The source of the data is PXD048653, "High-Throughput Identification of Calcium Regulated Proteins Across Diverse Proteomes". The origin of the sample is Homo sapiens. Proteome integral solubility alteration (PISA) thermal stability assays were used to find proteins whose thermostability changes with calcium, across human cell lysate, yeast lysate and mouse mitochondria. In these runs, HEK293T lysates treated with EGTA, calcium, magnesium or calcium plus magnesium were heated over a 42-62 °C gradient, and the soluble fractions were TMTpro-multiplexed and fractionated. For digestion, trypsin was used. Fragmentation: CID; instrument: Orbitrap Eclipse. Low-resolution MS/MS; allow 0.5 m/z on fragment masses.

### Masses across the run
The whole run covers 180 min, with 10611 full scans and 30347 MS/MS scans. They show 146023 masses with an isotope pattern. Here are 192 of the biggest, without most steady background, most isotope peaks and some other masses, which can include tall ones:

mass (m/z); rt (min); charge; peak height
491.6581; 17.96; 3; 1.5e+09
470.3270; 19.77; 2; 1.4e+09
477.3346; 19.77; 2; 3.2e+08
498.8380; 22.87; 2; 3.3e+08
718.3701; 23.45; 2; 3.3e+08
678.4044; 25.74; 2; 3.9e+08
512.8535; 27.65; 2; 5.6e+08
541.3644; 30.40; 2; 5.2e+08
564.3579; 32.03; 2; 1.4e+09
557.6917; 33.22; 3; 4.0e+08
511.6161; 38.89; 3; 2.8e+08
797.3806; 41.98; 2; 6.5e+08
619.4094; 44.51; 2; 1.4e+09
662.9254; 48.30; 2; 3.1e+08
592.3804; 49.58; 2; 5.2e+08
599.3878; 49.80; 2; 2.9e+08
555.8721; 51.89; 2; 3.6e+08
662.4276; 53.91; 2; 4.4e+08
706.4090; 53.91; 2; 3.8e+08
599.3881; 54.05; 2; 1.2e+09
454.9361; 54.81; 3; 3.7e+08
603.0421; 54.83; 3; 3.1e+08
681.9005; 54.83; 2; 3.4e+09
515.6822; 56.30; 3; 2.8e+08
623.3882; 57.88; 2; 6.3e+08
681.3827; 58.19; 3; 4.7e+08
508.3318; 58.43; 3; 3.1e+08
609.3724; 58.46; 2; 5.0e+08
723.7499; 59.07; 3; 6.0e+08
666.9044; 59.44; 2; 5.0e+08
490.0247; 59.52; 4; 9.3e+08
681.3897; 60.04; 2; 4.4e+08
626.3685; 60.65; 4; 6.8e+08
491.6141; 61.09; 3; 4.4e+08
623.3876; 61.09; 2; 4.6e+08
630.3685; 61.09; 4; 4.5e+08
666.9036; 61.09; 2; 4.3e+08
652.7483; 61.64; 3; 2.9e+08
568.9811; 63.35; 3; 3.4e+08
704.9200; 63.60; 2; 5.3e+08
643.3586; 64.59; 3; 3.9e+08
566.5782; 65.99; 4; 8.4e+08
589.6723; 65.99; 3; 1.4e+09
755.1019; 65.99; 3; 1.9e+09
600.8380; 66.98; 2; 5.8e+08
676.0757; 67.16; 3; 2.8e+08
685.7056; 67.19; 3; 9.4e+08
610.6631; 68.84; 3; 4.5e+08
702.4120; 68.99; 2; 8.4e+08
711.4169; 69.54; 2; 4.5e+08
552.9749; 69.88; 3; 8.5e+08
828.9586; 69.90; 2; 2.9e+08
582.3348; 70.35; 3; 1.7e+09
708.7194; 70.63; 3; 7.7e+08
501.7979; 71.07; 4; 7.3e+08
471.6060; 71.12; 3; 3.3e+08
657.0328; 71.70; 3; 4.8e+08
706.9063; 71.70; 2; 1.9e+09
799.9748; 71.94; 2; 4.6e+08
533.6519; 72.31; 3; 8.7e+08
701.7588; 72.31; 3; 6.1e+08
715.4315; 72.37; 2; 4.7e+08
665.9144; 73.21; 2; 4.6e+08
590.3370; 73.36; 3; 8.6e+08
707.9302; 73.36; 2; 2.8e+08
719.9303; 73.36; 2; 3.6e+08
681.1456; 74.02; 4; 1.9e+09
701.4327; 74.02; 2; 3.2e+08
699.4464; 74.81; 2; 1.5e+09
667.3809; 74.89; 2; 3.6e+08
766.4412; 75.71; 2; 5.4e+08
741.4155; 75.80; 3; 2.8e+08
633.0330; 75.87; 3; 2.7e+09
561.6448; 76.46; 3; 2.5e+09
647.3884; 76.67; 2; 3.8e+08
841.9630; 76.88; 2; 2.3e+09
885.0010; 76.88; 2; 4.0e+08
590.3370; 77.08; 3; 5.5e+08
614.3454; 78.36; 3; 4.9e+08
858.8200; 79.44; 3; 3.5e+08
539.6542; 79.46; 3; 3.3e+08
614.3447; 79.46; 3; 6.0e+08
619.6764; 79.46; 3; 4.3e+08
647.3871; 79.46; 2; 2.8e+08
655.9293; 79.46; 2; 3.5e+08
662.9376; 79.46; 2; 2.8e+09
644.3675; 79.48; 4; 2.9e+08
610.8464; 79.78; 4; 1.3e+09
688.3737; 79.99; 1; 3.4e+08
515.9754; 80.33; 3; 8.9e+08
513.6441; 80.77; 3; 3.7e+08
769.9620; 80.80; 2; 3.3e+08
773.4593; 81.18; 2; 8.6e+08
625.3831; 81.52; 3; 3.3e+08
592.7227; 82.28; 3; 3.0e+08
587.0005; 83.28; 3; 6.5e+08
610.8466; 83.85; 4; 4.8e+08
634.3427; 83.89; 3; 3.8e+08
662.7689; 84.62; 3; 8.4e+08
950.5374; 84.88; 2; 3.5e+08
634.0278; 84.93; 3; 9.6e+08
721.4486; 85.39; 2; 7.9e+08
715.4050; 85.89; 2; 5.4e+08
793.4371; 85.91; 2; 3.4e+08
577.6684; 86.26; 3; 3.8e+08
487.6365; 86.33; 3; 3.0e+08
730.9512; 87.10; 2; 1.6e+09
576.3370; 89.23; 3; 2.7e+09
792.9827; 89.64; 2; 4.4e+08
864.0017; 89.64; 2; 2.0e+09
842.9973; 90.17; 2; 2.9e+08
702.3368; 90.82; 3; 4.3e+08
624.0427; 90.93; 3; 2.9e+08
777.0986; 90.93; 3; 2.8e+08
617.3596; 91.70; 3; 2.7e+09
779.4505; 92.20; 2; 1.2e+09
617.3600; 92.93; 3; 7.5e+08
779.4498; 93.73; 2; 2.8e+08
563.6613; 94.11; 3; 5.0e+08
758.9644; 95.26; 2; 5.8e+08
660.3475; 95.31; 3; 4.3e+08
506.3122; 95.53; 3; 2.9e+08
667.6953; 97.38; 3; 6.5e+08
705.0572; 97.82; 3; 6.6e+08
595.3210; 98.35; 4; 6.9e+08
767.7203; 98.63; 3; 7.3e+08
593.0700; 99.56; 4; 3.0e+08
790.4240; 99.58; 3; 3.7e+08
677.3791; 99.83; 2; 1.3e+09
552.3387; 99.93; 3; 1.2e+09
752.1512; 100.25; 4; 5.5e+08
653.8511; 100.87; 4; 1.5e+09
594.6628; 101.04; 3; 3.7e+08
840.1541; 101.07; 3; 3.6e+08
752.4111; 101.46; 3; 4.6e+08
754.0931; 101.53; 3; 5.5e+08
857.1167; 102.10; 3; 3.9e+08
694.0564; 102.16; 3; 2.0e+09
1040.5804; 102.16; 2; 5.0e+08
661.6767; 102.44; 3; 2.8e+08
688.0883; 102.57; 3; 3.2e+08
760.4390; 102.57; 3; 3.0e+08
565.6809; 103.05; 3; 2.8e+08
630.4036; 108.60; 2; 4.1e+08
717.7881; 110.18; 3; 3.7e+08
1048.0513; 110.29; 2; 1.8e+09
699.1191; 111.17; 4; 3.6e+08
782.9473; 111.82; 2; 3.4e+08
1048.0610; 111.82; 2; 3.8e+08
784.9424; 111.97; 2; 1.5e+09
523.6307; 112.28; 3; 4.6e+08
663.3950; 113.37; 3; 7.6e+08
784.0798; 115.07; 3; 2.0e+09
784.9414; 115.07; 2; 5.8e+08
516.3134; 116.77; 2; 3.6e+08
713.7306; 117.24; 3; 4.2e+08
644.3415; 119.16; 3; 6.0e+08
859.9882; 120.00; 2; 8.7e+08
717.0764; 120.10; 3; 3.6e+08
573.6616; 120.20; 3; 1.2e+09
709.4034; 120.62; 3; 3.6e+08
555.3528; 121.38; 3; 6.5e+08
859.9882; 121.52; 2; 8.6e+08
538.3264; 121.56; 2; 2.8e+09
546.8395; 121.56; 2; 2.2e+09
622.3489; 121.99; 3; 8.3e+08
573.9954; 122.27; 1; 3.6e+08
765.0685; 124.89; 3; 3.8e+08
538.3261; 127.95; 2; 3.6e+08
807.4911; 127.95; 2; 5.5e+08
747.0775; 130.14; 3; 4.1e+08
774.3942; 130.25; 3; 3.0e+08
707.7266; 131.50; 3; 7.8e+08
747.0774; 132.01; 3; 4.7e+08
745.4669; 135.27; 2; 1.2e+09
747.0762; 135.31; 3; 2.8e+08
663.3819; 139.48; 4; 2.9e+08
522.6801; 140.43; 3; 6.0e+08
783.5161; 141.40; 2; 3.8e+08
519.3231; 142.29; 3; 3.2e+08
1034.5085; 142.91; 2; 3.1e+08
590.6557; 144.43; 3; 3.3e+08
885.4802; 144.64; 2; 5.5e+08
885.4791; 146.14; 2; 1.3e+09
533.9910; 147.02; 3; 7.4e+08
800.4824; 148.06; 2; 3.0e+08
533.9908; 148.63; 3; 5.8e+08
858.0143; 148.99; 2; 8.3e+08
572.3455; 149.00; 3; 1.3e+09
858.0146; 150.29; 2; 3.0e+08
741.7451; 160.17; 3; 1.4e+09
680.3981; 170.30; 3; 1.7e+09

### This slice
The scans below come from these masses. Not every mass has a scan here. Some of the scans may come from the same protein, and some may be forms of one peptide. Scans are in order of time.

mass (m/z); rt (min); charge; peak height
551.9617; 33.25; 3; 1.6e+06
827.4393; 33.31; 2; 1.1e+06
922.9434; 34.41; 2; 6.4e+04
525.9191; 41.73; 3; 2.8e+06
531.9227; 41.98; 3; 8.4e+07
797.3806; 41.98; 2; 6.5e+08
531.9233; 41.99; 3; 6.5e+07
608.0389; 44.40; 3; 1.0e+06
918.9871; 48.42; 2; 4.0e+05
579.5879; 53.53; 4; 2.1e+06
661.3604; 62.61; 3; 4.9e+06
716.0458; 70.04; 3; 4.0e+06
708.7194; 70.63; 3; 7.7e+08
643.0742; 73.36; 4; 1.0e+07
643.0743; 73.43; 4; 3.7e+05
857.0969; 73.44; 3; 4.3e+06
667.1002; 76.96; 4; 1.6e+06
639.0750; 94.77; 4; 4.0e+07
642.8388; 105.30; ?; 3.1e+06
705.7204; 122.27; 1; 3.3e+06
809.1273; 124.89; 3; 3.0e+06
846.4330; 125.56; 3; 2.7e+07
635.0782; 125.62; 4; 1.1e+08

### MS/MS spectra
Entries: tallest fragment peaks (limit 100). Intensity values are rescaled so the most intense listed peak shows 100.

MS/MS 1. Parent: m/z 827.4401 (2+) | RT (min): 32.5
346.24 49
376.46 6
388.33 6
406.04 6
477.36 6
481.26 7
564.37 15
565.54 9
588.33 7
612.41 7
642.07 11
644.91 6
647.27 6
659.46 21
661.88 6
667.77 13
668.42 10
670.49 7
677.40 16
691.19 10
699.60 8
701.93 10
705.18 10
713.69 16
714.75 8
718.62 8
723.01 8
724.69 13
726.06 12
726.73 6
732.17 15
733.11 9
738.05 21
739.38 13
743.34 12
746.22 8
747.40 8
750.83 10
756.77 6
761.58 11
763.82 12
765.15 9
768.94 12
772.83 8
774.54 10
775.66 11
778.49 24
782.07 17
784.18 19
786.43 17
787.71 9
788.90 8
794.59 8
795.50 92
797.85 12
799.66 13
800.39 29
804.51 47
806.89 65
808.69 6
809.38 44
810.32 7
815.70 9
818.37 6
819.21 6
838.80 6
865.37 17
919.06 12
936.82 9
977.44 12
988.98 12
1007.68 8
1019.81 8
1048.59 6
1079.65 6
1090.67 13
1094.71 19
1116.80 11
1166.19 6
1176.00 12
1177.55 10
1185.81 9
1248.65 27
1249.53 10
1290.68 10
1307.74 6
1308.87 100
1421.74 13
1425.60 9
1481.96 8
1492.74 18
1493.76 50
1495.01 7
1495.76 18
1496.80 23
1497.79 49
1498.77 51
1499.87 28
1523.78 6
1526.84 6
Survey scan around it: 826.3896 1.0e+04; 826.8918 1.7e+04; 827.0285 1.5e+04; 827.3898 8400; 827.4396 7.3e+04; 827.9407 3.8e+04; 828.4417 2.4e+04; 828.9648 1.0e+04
First choice: (tmtpro)-TASLTSAASVDGNR, 99%
Protein: Protein NDRG2 (NDRG2, Q9UN36)
Fragment annotation:
1308.87,b11
346.24,y3
1248.65,y13
778.49,b5
659.46,b4-H2O
1094.71,b9
677.40,b4
564.37,b3
1090.67,y11
977.44,y10
1177.55,y12
1249.53,y13 isotope
1290.68,b11-H2O
1007.68,b8
647.27,y6
477.36,b2
818.37,precursor-H2O++

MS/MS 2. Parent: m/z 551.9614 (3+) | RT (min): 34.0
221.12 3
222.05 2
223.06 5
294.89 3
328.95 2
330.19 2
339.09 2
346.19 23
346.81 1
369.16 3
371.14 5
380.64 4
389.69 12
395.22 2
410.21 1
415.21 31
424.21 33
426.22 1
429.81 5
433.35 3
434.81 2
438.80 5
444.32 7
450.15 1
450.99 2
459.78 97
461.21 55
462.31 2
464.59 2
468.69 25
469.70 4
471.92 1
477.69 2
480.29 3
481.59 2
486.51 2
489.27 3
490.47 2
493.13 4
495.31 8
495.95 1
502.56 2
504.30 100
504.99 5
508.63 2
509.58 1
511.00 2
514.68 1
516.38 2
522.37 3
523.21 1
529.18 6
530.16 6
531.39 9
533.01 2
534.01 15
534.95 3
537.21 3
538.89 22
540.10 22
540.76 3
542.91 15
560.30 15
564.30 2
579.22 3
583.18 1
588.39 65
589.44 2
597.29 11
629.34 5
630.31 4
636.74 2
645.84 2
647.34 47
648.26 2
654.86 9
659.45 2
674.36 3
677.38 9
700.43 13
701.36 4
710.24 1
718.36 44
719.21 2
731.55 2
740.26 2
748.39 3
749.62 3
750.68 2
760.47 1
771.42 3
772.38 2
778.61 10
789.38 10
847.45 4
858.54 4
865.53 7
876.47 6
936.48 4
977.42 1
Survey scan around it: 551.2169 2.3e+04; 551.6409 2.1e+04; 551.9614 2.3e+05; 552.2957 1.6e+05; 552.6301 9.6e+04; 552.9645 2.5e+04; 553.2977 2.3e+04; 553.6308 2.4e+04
Same neutral mass as scan 1, in a different charge state, but 2 min later. Recurring here: that scan's b4, b5, y3 and y6.
First choice: (tmtpro)-TASLTSAASVDGNR, 99%
Protein: Protein NDRG2 (NDRG2, Q9UN36)
Fragment annotation:
504.30,b8++
459.78,b7-H2O++
588.39,b10-H2O++
461.21,y4
647.34,y6
718.36,y7
468.69,b7++
346.19,y3
538.89,b9-H2O++
560.30,y5
597.29,b10++
778.61,b5
789.38,y8
677.38,b4
654.86,b11++
865.53,b6
876.47,y9
438.80,y9++
629.34,y6-H2O
936.48,b7
847.45,b6-H2O
489.27,y10++
648.26,y6 isotope
462.31,y4 isotope
719.21,y7 isotope

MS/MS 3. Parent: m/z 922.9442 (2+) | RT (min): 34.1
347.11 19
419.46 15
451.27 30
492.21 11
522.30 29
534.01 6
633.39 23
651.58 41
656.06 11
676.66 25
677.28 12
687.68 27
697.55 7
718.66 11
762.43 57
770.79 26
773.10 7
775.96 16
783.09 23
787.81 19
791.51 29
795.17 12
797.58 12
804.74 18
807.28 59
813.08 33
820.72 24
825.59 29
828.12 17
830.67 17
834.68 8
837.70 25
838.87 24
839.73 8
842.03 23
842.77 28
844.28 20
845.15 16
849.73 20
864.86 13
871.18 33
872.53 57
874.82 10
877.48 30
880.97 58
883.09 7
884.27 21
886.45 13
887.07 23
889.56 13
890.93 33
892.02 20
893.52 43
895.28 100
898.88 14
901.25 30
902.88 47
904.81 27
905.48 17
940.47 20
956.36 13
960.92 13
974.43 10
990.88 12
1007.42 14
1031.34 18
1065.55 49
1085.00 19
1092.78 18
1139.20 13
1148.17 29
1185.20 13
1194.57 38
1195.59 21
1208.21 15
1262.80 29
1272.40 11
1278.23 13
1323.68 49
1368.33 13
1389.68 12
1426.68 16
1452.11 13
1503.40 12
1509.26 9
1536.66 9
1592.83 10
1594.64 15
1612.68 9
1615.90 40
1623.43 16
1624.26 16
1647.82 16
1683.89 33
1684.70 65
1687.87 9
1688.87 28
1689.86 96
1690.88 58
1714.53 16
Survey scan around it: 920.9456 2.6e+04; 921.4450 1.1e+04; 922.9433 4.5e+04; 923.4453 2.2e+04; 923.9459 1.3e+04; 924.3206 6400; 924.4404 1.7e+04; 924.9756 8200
First choice: (tmtpro)-NYC(cam)EC(cam)YEAK(tmtpro), 90%
Protein: Protein lin-54 homolog (LIN54, Q6MZP7)
Fragment annotation:
1323.68,b7
651.58,y3
1194.57,b6
871.18,b4
451.27,y1
522.30,y2
633.39,y3-H2O
1195.59,b6 isotope
1031.34,b5
1426.68,y8
419.46,b1
974.43,y5

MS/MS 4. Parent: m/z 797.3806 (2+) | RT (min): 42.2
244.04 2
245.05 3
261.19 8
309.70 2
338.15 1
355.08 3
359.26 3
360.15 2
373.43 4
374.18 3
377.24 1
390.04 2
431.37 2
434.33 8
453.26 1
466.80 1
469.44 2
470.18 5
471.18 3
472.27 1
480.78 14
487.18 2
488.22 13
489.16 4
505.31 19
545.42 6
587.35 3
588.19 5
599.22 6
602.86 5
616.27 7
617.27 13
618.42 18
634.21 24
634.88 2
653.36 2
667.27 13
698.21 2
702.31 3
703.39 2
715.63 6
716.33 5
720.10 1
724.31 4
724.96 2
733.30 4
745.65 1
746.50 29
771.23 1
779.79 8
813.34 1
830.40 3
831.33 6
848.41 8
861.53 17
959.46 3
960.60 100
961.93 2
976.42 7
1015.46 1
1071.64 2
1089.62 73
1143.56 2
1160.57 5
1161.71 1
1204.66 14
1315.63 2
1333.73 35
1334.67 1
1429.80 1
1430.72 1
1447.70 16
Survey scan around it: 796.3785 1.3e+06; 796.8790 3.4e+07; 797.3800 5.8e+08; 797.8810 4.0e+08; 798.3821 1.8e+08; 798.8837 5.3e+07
First choice: (tmtpro)-EALQDVEDENQ, 99%
Protein: 14-3-3 protein epsilon (YWHAE, P62258)
Fragment annotation:
960.60,b6
1089.62,y9 or b7
1333.73,b9
746.50,b4
634.21,y5
505.31,b2 or y4
618.42,b3
861.53,b5
1447.70,b10
1204.66,b8
488.22,y4-NH3
617.27,y5-NH3
261.19,y2
848.41,y7
434.33,b1
616.27,y5-H2O
976.42,y8
831.33,y7-NH3
716.33,y6-NH3
1160.57,y10
733.30,y6
489.16,y4-NH3 isotope
959.46,y8-NH3
830.40,y7-H2O
1143.56,y10-NH3
1161.71,y10 isotope
1334.67,b9 isotope

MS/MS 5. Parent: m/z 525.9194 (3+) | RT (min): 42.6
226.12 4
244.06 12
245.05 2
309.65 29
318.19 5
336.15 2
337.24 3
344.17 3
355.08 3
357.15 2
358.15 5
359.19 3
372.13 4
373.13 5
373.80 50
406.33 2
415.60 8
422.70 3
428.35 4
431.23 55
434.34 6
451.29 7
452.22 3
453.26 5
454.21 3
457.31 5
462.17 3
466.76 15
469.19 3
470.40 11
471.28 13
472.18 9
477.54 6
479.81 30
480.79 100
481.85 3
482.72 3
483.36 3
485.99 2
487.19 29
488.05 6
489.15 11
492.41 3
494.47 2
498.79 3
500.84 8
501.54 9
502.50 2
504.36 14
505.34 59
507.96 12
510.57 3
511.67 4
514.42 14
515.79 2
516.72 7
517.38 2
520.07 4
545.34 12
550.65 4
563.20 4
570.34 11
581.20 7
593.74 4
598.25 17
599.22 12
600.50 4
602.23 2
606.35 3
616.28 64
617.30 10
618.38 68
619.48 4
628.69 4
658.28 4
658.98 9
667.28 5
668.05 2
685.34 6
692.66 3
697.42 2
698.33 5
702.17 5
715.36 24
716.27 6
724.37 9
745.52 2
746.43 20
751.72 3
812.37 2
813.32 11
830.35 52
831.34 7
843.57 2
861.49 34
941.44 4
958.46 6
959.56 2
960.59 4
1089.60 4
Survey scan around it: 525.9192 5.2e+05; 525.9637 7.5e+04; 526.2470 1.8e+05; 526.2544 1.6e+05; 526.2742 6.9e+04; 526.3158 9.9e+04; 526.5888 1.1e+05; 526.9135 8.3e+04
Compared with scan 4, the neutral mass is about 18.01 Da lighter. Recurring here: that scan's b1, b3, b4, b5 and b6. Moved by the same mass: that scan's y5 to 616.28, y6 to 715.36, y7 to 830.35, y8 to 958.46.
First choice: (tmtpro)-EALQDVED(-h2o)ENQ, 80% / something else, 20%
Protein: 14-3-3 protein epsilon (YWHAE, P62258), if the peptide is right
Fragment annotation:
480.79,b6++
618.38,b3
616.28,y5
505.34,b2
431.23,b5++
830.35,y7
373.80,b4++
861.49,b5
487.19,y4
715.36,y6
746.43,b4
598.25,y5-H2O
545.34,b7++
813.32,y7-NH3
617.30,y5 isotope
831.34,y7 isotope
434.34,b1
488.05,y4 isotope
958.46,y8
716.27,y6 isotope
373.13,y3-NH3
960.59,b6
619.48,b3 isotope
1089.60,b7
469.19,y4-H2O
959.56,y8 isotope
406.33,a1

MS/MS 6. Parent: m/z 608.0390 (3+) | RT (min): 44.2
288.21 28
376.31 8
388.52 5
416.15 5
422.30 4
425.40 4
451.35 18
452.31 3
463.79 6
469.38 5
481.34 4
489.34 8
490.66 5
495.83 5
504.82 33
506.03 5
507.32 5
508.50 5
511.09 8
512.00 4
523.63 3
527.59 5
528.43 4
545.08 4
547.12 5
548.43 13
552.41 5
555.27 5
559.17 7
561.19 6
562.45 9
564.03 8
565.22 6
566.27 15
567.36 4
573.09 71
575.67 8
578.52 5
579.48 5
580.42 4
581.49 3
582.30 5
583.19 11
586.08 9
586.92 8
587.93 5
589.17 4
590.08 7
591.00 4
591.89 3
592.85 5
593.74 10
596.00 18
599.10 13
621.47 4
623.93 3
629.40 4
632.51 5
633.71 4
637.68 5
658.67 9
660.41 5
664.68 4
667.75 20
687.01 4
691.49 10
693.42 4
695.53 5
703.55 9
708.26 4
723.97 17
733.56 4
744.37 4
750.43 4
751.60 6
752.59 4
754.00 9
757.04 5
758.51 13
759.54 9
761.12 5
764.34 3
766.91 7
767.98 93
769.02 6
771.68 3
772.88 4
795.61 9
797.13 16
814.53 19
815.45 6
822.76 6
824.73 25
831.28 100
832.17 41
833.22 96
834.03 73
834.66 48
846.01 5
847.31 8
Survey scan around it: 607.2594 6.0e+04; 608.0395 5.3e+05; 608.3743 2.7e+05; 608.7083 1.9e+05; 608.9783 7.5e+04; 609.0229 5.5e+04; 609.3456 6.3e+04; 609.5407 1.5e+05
First choice: (tmtpro)-ALSK(tmtpro)PGTAAELR, 99%
Protein: Dedicator of cytokinesis protein 9 (DOCK9, Q9BZ29)
Fragment annotation:
767.98,b10++
573.09,b6-H2O++
504.82,b4++
288.21,y2
824.73,b11++
667.75,y10++ or b8++
814.53,y8
723.97,y11++
548.43,a3
703.55,b9++
376.31,b1
489.34,b2
815.45,y8 isotope
660.41,y6

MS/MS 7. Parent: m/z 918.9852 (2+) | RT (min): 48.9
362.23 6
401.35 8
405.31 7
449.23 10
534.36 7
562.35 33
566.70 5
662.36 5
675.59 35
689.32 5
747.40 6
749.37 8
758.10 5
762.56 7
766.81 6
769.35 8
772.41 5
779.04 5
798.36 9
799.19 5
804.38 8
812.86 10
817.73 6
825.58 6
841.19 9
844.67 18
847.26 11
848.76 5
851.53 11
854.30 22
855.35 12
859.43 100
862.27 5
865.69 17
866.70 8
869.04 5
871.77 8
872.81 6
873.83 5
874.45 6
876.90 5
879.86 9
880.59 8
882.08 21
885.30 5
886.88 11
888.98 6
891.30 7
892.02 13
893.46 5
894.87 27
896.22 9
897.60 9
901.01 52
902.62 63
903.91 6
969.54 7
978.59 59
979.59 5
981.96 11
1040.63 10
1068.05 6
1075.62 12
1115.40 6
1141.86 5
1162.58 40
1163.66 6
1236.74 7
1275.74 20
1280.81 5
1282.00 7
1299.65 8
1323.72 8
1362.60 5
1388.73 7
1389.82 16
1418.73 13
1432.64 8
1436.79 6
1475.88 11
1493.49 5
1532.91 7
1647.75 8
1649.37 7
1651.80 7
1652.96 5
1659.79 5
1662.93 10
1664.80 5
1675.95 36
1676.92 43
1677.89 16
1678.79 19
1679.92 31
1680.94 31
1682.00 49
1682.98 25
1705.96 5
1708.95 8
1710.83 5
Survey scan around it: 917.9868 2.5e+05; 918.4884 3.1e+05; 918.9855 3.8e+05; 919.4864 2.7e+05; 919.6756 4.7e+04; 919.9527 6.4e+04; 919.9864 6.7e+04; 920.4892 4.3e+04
First choice: (tmtpro)-GSLISTDSGNSLPER, 99%
Protein: Dedicator of cytokinesis protein 9 (DOCK9, Q9BZ29)
Fragment annotation:
859.43,y8
978.59,b7
1162.58,y11
675.59,b4
562.35,b3
1275.74,y12
1418.73,b12-H2O
1075.62,y10
1475.88,y14
449.23,b2
1662.93,b14
1323.72,b11
401.35,y3
1388.73,y13
762.56,b5
534.36,a3
1236.74,b10
362.23,b1
1436.79,b12
1163.66,y11 isotope
772.41,y7
979.59,b7 isotope

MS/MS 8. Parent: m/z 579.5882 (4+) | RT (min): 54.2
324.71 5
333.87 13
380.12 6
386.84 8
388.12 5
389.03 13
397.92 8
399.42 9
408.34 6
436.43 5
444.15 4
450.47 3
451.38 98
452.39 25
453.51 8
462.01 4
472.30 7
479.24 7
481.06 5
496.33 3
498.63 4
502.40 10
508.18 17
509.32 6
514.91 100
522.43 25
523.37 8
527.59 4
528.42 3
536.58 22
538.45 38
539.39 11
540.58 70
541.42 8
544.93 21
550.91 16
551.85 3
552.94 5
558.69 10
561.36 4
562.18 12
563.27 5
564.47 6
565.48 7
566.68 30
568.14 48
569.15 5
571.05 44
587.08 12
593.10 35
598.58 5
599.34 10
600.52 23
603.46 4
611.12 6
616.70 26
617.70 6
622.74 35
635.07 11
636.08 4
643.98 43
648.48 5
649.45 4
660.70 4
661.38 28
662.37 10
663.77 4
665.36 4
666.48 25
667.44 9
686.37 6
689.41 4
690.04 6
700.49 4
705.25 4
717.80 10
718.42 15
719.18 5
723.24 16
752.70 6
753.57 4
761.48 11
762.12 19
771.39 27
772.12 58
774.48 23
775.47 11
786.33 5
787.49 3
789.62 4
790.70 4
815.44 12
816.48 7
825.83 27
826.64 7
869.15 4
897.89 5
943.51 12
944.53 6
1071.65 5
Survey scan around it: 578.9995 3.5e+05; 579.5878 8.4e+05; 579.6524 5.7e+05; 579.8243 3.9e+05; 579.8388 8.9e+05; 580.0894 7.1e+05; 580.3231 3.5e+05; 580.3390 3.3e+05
First choice: (tmtpro)-LPSR(me)PPLPGSGGSQSGAK(tmtpro), 75% / something else, 25%
Protein: Protein phosphatase methylesterase 1 (PPME1, Q9Y570), if the peptide is right
Fragment annotation:
451.38,y1
540.58,b7++
825.83,b14++
522.43,y2
666.48,y4
452.39,y1 isotope
333.87,y4++
761.48,b13++
667.44,y4 isotope
386.84,b4++
523.37,y2 isotope
648.48,y4-H2O

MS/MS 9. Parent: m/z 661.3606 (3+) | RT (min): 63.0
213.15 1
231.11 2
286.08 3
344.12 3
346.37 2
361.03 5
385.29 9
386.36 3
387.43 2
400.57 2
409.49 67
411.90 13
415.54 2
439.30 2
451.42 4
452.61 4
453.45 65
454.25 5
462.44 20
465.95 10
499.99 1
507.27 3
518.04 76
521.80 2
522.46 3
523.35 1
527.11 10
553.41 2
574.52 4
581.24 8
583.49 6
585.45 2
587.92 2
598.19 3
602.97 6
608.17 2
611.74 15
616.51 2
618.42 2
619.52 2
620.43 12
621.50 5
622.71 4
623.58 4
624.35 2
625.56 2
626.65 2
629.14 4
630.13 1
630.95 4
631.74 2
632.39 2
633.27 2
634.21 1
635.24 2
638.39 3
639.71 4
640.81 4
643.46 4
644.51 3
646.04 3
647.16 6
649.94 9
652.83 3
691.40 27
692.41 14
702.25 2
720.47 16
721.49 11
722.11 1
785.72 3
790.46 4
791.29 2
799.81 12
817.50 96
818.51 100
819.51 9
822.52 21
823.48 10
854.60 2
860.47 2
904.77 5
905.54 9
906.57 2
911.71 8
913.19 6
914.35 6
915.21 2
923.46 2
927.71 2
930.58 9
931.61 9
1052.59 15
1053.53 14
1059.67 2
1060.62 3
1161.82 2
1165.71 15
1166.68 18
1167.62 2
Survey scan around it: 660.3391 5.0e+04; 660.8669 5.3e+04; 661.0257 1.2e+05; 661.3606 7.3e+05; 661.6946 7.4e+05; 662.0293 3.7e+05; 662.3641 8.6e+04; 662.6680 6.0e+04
First choice: (tmtpro)-SDIAMTELPPTHPIR, 99%
Protein: 14-3-3 protein epsilon (YWHAE, P62258)
Fragment annotation:
817.50,y7
518.04,b7-H2O++
409.49,y7++
691.40,b4
822.52,b5
462.44,b6++
720.47,y6
1052.59,b7
1165.71,b8
692.41,b4 isotope
411.90,b5++
799.81,b12++
620.43,b3
465.95,y8++
527.11,b7++
823.48,b5 isotope
385.29,y3
930.58,y8
905.54,b6-H2O
581.24,y10++
583.49,b8++
904.77,b14++
621.50,b3 isotope
522.46,y4
386.36,y3 isotope
507.27,b2
906.57,b6-H2O isotope
1059.67,y9
523.35,y4 isotope

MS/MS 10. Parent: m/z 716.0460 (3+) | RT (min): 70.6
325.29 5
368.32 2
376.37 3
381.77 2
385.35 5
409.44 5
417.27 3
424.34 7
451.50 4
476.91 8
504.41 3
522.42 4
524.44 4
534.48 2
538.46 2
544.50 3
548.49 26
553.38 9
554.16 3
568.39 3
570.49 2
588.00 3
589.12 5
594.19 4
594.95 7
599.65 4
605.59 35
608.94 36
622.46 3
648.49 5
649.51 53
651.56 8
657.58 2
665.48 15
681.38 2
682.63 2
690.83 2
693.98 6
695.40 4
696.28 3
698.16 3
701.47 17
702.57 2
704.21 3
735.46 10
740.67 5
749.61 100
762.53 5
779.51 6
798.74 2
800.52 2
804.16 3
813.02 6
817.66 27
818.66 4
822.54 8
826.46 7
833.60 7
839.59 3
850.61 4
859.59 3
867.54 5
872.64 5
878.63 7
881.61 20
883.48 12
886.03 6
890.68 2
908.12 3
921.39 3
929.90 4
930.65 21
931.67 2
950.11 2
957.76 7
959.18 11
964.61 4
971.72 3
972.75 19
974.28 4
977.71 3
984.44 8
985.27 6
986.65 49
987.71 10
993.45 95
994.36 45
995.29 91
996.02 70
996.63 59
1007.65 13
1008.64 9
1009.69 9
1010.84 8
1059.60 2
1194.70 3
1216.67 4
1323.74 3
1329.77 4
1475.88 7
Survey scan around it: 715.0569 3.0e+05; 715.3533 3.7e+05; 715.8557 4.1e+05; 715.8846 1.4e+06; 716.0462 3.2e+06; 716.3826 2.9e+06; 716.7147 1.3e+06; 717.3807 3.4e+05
Against scan 9, this peptide measures about 164.06 Da heavier. The peaks in common include scan 9's y3, y4, y7 and y8. Shifted by that mass, divided by the ion's charge: scan 9's b7 to 1216.67 (b9 here), b7++ to 608.94 (b9++ here), b8 to 1329.77 (b10 here), b8++ to 665.48 (b10++ here), b12++ to 881.61 (b14++ here).
First choice: (tmtpro)-AASDIAMTELPPTHPIR plus a sodium ion in place of a proton (+21.982 Da), site not determined, 90%
Protein: 14-3-3 protein epsilon (YWHAE, P62258)
Fragment annotation:
749.61,y13++
649.51,b4
986.65,b16++
608.94,b9++
817.66,y7
930.65,y8
881.61,b14++
665.48,b10++
833.60,b6
886.03,y16++
385.35,y3
522.42,y4
818.66,y7 isotope
1329.77,b10
850.61,y15++
1216.67,b9
964.61,b7
376.37,b1
931.67,y8 isotope
534.48,b3

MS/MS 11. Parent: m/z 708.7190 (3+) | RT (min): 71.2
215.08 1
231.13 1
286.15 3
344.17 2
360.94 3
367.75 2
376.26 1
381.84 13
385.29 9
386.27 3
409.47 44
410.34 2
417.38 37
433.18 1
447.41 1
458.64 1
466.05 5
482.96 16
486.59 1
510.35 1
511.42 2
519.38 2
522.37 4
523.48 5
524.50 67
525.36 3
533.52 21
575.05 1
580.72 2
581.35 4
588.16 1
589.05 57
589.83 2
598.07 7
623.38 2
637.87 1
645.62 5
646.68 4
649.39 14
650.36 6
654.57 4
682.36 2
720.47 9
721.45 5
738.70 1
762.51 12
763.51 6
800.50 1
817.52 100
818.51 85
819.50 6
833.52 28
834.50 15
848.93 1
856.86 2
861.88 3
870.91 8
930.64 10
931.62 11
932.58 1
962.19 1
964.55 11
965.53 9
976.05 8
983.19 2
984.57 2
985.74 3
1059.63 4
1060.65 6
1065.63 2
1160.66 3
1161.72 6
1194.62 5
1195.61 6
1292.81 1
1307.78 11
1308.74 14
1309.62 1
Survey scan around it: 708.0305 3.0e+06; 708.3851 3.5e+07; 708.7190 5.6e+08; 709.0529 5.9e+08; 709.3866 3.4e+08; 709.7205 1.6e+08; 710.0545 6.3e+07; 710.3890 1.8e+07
Against scan 10, the neutral mass is about 21.98 Da lighter. The peaks in common include scan 10's b4, b6, b7, y3, y4, y7 and y8. Moved by the same mass, divided by the ion's charge: scan 10's b9 to 1194.62, b9++ to 598.07, b10 to 1307.78, b10++ to 654.57, b14++ to 870.91.
First choice: (tmtpro)-AASDIAMTELPPTHPIR, 99%
Protein: 14-3-3 protein epsilon (YWHAE, P62258)
Fragment annotation:
817.52,y7
524.50,b8-H2O++
589.05,b9-H2O++
409.47,y7++
417.38,b6++
833.52,b6
533.52,b8++
482.96,b7++
834.50,b6 isotope
649.39,b4
381.84,b5++ or y10-H2O+++
762.51,b5
1307.78,b10
964.55,b7
930.64,y8
385.29,y3
720.47,y6
870.91,b14++
598.07,b9++
650.36,b4 isotope
763.51,b5 isotope
1194.62,b9
466.05,y8++
721.45,y6 isotope
654.57,b10++
1059.63,y9
522.37,y4
360.94,y6++
1160.66,y10
386.27,y3 isotope
1065.63,b8

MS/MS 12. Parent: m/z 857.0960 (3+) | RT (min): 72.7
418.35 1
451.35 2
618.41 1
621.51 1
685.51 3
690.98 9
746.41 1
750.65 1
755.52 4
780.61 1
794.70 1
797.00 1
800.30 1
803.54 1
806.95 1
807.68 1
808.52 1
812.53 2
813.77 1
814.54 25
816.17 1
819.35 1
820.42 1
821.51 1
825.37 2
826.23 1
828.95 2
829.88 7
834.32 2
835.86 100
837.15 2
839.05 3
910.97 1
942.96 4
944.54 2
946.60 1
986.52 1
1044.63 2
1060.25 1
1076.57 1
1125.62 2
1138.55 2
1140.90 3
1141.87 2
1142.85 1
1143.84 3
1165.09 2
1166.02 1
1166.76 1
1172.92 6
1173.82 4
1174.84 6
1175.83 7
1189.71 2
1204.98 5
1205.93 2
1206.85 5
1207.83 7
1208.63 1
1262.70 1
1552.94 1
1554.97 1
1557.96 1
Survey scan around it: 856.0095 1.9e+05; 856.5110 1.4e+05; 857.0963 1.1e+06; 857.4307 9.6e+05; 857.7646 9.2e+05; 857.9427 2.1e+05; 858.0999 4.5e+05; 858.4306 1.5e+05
First choice: (tmtpro)-LAEQAERYDEM(ox)VESM(ox)K(tmtpro), 99%
Protein: 14-3-3 protein epsilon (YWHAE, P62258)
Fragment annotation:
814.54,y4
690.98,b9++
942.96,b13++
755.52,b10++
685.51,y3
451.35,y1
1189.71,y7
828.95,b11++

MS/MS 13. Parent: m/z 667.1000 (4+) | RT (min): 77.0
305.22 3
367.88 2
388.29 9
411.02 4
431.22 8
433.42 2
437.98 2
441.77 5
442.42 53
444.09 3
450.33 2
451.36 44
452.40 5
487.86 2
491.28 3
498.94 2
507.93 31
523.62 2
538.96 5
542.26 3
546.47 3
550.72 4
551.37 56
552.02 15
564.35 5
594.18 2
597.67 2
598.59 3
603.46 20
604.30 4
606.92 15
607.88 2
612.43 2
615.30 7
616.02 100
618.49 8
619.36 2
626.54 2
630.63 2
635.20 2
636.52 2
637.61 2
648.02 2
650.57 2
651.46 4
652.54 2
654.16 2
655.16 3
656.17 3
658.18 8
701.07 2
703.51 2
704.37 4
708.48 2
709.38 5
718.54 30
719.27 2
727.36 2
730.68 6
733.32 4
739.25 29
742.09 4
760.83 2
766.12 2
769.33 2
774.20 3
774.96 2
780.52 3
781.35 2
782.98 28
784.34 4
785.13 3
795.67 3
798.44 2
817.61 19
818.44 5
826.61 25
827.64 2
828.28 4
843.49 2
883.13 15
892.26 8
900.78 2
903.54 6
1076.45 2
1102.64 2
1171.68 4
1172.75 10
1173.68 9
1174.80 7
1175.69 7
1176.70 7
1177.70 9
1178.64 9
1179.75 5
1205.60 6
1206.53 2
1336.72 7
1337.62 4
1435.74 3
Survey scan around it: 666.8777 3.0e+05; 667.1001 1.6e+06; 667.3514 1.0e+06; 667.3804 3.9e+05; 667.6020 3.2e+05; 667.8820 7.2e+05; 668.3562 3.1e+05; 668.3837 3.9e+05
First choice: LAEQAERYDEMVESMK(tmtpro)K(tmtpro), 99%
Protein: 14-3-3 protein epsilon (YWHAE, P62258)
Fragment annotation:
616.02,y5++
551.37,y4++
442.42,b4 or y2++
451.36,y1
507.93,y3++
718.54,b12++
739.25,b16+++
782.98,b13++
826.61,b14++
603.46,b10++
817.61,b14-H2O++
883.13,b15-H2O++
1336.72,b11
1205.60,b10
452.40,y1 isotope
538.96,b9++
1337.62,b11 isotope
1435.74,b12
795.67,y8++
780.52,b7-H2O
1206.53,b10 isotope

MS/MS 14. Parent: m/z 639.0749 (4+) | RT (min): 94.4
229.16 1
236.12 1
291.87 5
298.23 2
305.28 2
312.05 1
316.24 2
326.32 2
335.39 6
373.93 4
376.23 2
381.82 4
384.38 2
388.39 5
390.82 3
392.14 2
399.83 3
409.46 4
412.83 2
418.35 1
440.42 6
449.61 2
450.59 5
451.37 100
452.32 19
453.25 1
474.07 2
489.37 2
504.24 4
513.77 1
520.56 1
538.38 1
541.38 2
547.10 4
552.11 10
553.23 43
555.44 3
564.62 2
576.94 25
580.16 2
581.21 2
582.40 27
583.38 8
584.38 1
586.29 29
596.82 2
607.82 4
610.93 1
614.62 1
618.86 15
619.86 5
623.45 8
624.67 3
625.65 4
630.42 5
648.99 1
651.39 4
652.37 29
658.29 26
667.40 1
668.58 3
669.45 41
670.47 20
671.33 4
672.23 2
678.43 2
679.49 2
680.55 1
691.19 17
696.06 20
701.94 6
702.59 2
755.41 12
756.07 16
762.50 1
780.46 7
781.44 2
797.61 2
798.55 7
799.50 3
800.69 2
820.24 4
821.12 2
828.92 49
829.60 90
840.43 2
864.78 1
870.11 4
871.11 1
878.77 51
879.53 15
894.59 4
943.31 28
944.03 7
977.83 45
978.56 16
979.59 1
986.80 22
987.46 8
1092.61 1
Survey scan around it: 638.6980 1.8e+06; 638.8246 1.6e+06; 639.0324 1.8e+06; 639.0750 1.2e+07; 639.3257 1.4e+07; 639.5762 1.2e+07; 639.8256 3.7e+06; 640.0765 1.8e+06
Compared with scan 12, this peptide measures about 16.00 Da lighter. Recurring here: that scan's b9++, b10++, b11++, b13++ and y1. Moved by the same mass: that scan's y3 to 669.45, y4 to 798.55.
First choice: (tmtpro)-LAEQAERYDEM(ox)VESMK(tmtpro), 99%
Protein: 14-3-3 protein epsilon (YWHAE, P62258)
Fragment annotation:
451.37,y1
878.77,b12++
828.92,b11++
669.45,y3
652.37,y3-NH3
943.31,b13++
582.40,y2
986.80,b14++
670.47,y3 isotope
452.32,y1 isotope
691.19,b9++
755.41,b10++
552.11,b7++
583.38,y2 isotope
780.46,y4-H2O
798.55,y4
291.87,y2++
651.39,y3-H2O
399.83,y4++
489.37,b2

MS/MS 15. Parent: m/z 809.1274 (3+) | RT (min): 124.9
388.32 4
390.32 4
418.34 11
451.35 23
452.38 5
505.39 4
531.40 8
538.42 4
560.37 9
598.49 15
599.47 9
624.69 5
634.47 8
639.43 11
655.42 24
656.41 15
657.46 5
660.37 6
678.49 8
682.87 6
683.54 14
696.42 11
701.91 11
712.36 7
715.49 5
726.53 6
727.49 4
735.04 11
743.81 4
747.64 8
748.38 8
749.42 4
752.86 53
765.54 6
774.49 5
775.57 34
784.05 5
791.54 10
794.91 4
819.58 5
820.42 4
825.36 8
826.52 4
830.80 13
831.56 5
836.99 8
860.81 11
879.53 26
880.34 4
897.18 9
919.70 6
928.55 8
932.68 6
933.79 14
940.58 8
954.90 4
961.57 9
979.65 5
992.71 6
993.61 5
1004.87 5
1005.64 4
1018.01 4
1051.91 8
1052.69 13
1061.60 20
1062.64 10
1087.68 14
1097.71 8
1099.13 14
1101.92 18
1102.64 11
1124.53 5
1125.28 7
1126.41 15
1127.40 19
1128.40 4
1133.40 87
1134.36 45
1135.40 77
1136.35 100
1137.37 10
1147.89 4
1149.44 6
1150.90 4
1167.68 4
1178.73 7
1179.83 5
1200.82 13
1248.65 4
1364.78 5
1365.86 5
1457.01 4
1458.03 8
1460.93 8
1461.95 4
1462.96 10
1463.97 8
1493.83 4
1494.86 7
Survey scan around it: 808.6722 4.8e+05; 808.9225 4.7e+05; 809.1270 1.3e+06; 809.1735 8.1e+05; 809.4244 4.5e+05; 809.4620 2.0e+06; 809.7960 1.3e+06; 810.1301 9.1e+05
First choice: (tmtpro)-SLENAIEWSVK(tmtpro)SGQIR, 90%
Protein: Protein phosphatase methylesterase 1 (PPME1, Q9Y570)
Fragment annotation:
1061.60,b7
1126.41,b15++
933.79,b11++
1062.64,b7 isotope
791.54,a5
560.37,y5
747.64,y10++
748.38,b4
634.47,b3
1178.73,y8
682.87,y9++
932.68,b6
992.71,y6
1179.83,y8 isotope
819.58,b5
1364.78,y9
749.42,b4 isotope
1493.83,y10
505.39,b2

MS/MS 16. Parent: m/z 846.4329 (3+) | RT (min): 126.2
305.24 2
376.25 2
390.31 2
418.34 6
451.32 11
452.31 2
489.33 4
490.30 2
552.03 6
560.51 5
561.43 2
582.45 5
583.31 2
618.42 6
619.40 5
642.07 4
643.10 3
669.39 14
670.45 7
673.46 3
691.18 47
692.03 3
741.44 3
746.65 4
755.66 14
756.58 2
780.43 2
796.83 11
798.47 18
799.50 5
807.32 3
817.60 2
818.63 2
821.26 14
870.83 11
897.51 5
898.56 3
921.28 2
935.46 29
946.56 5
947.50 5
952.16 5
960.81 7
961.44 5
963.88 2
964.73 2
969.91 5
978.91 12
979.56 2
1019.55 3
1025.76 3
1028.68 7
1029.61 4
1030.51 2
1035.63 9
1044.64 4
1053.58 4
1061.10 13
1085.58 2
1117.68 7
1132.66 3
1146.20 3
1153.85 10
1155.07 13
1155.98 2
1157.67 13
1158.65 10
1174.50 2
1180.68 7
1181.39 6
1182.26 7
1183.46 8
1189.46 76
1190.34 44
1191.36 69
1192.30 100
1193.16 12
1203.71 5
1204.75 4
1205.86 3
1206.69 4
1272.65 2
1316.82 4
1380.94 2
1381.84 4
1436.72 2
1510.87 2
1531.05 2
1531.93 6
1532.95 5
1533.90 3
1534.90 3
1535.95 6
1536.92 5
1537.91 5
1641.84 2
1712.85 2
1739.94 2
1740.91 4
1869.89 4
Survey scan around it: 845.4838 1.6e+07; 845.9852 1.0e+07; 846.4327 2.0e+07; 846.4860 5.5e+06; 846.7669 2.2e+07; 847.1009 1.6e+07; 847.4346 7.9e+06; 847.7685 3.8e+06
Against scan 14, the neutral mass is about 15.99 Da lighter. Shared peaks include scan 14's b2, b9++, b10++, y1, y2, y3 and y4. Moved by the same mass, divided by the ion's charge: scan 14's b11++ to 821.26, b12++ to 870.83, b14++ to 978.91.
First choice: (tmtpro)-LAEQAERYDEMVESMK(tmtpro), 99%
Protein: 14-3-3 protein epsilon (YWHAE, P62258)
Fragment annotation:
691.18,b9++
798.47,y4
821.26,b11++
755.66,b10++
669.39,y3
1157.67,y7
978.91,b14++
870.83,b12++
451.32,y1
796.83,y10++
1158.65,y7 isotope
670.45,y3 isotope
1028.68,y6
618.42,b3
418.34,b1
946.56,b6
582.45,y2
897.51,y5
489.33,b2
1029.61,y6 isotope
898.56,y5 isotope
452.31,y1 isotope
1085.58,b7-NH3
1272.65,y8
1739.94,b12
817.60,b5
780.43,y4-H2O
390.31,a1
583.31,y2 isotope

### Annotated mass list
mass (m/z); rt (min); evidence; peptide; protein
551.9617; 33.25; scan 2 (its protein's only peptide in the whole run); (tmtpro)-TASLTSAASVDGNR; NDRG2 (rests on one peptide)
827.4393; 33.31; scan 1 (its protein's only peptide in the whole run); (tmtpro)-TASLTSAASVDGNR; NDRG2 (rests on one peptide)
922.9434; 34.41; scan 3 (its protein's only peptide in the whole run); (tmtpro)-NYC(cam)EC(cam)YEAK(tmtpro); LIN54 (rests on one peptide)
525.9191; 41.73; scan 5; (tmtpro)-EALQDVED(-h2o)ENQ (uncertain); YWHAE, if the peptide is right
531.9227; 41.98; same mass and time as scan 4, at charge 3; (tmtpro)-EALQDVEDENQ; YWHAE
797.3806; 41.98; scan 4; (tmtpro)-EALQDVEDENQ; YWHAE
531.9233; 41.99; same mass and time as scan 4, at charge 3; (tmtpro)-EALQDVEDENQ; YWHAE
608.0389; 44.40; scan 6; (tmtpro)-ALSK(tmtpro)PGTAAELR; DOCK9
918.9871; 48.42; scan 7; (tmtpro)-GSLISTDSGNSLPER; DOCK9
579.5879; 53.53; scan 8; (tmtpro)-LPSR(me)PPLPGSGGSQSGAK(tmtpro) (uncertain); PPME1, if the peptide is right
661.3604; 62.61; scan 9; (tmtpro)-SDIAMTELPPTHPIR; YWHAE
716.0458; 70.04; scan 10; (tmtpro)-AASDIAMTELPPTHPIR plus a sodium ion in place of a proton (+21.982 Da), site not determined; YWHAE
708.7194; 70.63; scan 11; (tmtpro)-AASDIAMTELPPTHPIR; YWHAE
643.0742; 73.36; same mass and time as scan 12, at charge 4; (tmtpro)-LAEQAERYDEM(ox)VESM(ox)K(tmtpro); YWHAE
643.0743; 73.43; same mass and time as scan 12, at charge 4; (tmtpro)-LAEQAERYDEM(ox)VESM(ox)K(tmtpro); YWHAE
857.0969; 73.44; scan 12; (tmtpro)-LAEQAERYDEM(ox)VESM(ox)K(tmtpro); YWHAE
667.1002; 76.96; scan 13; LAEQAERYDEMVESMK(tmtpro)K(tmtpro); YWHAE
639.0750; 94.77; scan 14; (tmtpro)-LAEQAERYDEM(ox)VESMK(tmtpro); YWHAE
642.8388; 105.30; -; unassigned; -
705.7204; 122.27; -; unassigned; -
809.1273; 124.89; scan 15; (tmtpro)-SLENAIEWSVK(tmtpro)SGQIR; PPME1
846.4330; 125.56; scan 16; (tmtpro)-LAEQAERYDEMVESMK(tmtpro); YWHAE
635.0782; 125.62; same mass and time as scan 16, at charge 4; (tmtpro)-LAEQAERYDEMVESMK(tmtpro); YWHAE

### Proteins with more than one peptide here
- Scans 4, 9, 10, 11, 12, 13, 14 and 16: 5 peptides of 14-3-3 protein epsilon (YWHAE, P62258). These scans cover residues 13-29, 154-170 and 245-255 of its 255 residues. Scan 5 may belong here too.
- Scans 6 and 7: 2 peptides of Dedicator of cytokinesis protein 9 (DOCK9, Q9BZ29). These scans cover residues 19-30 and 1254-1268 of its 2069 residues.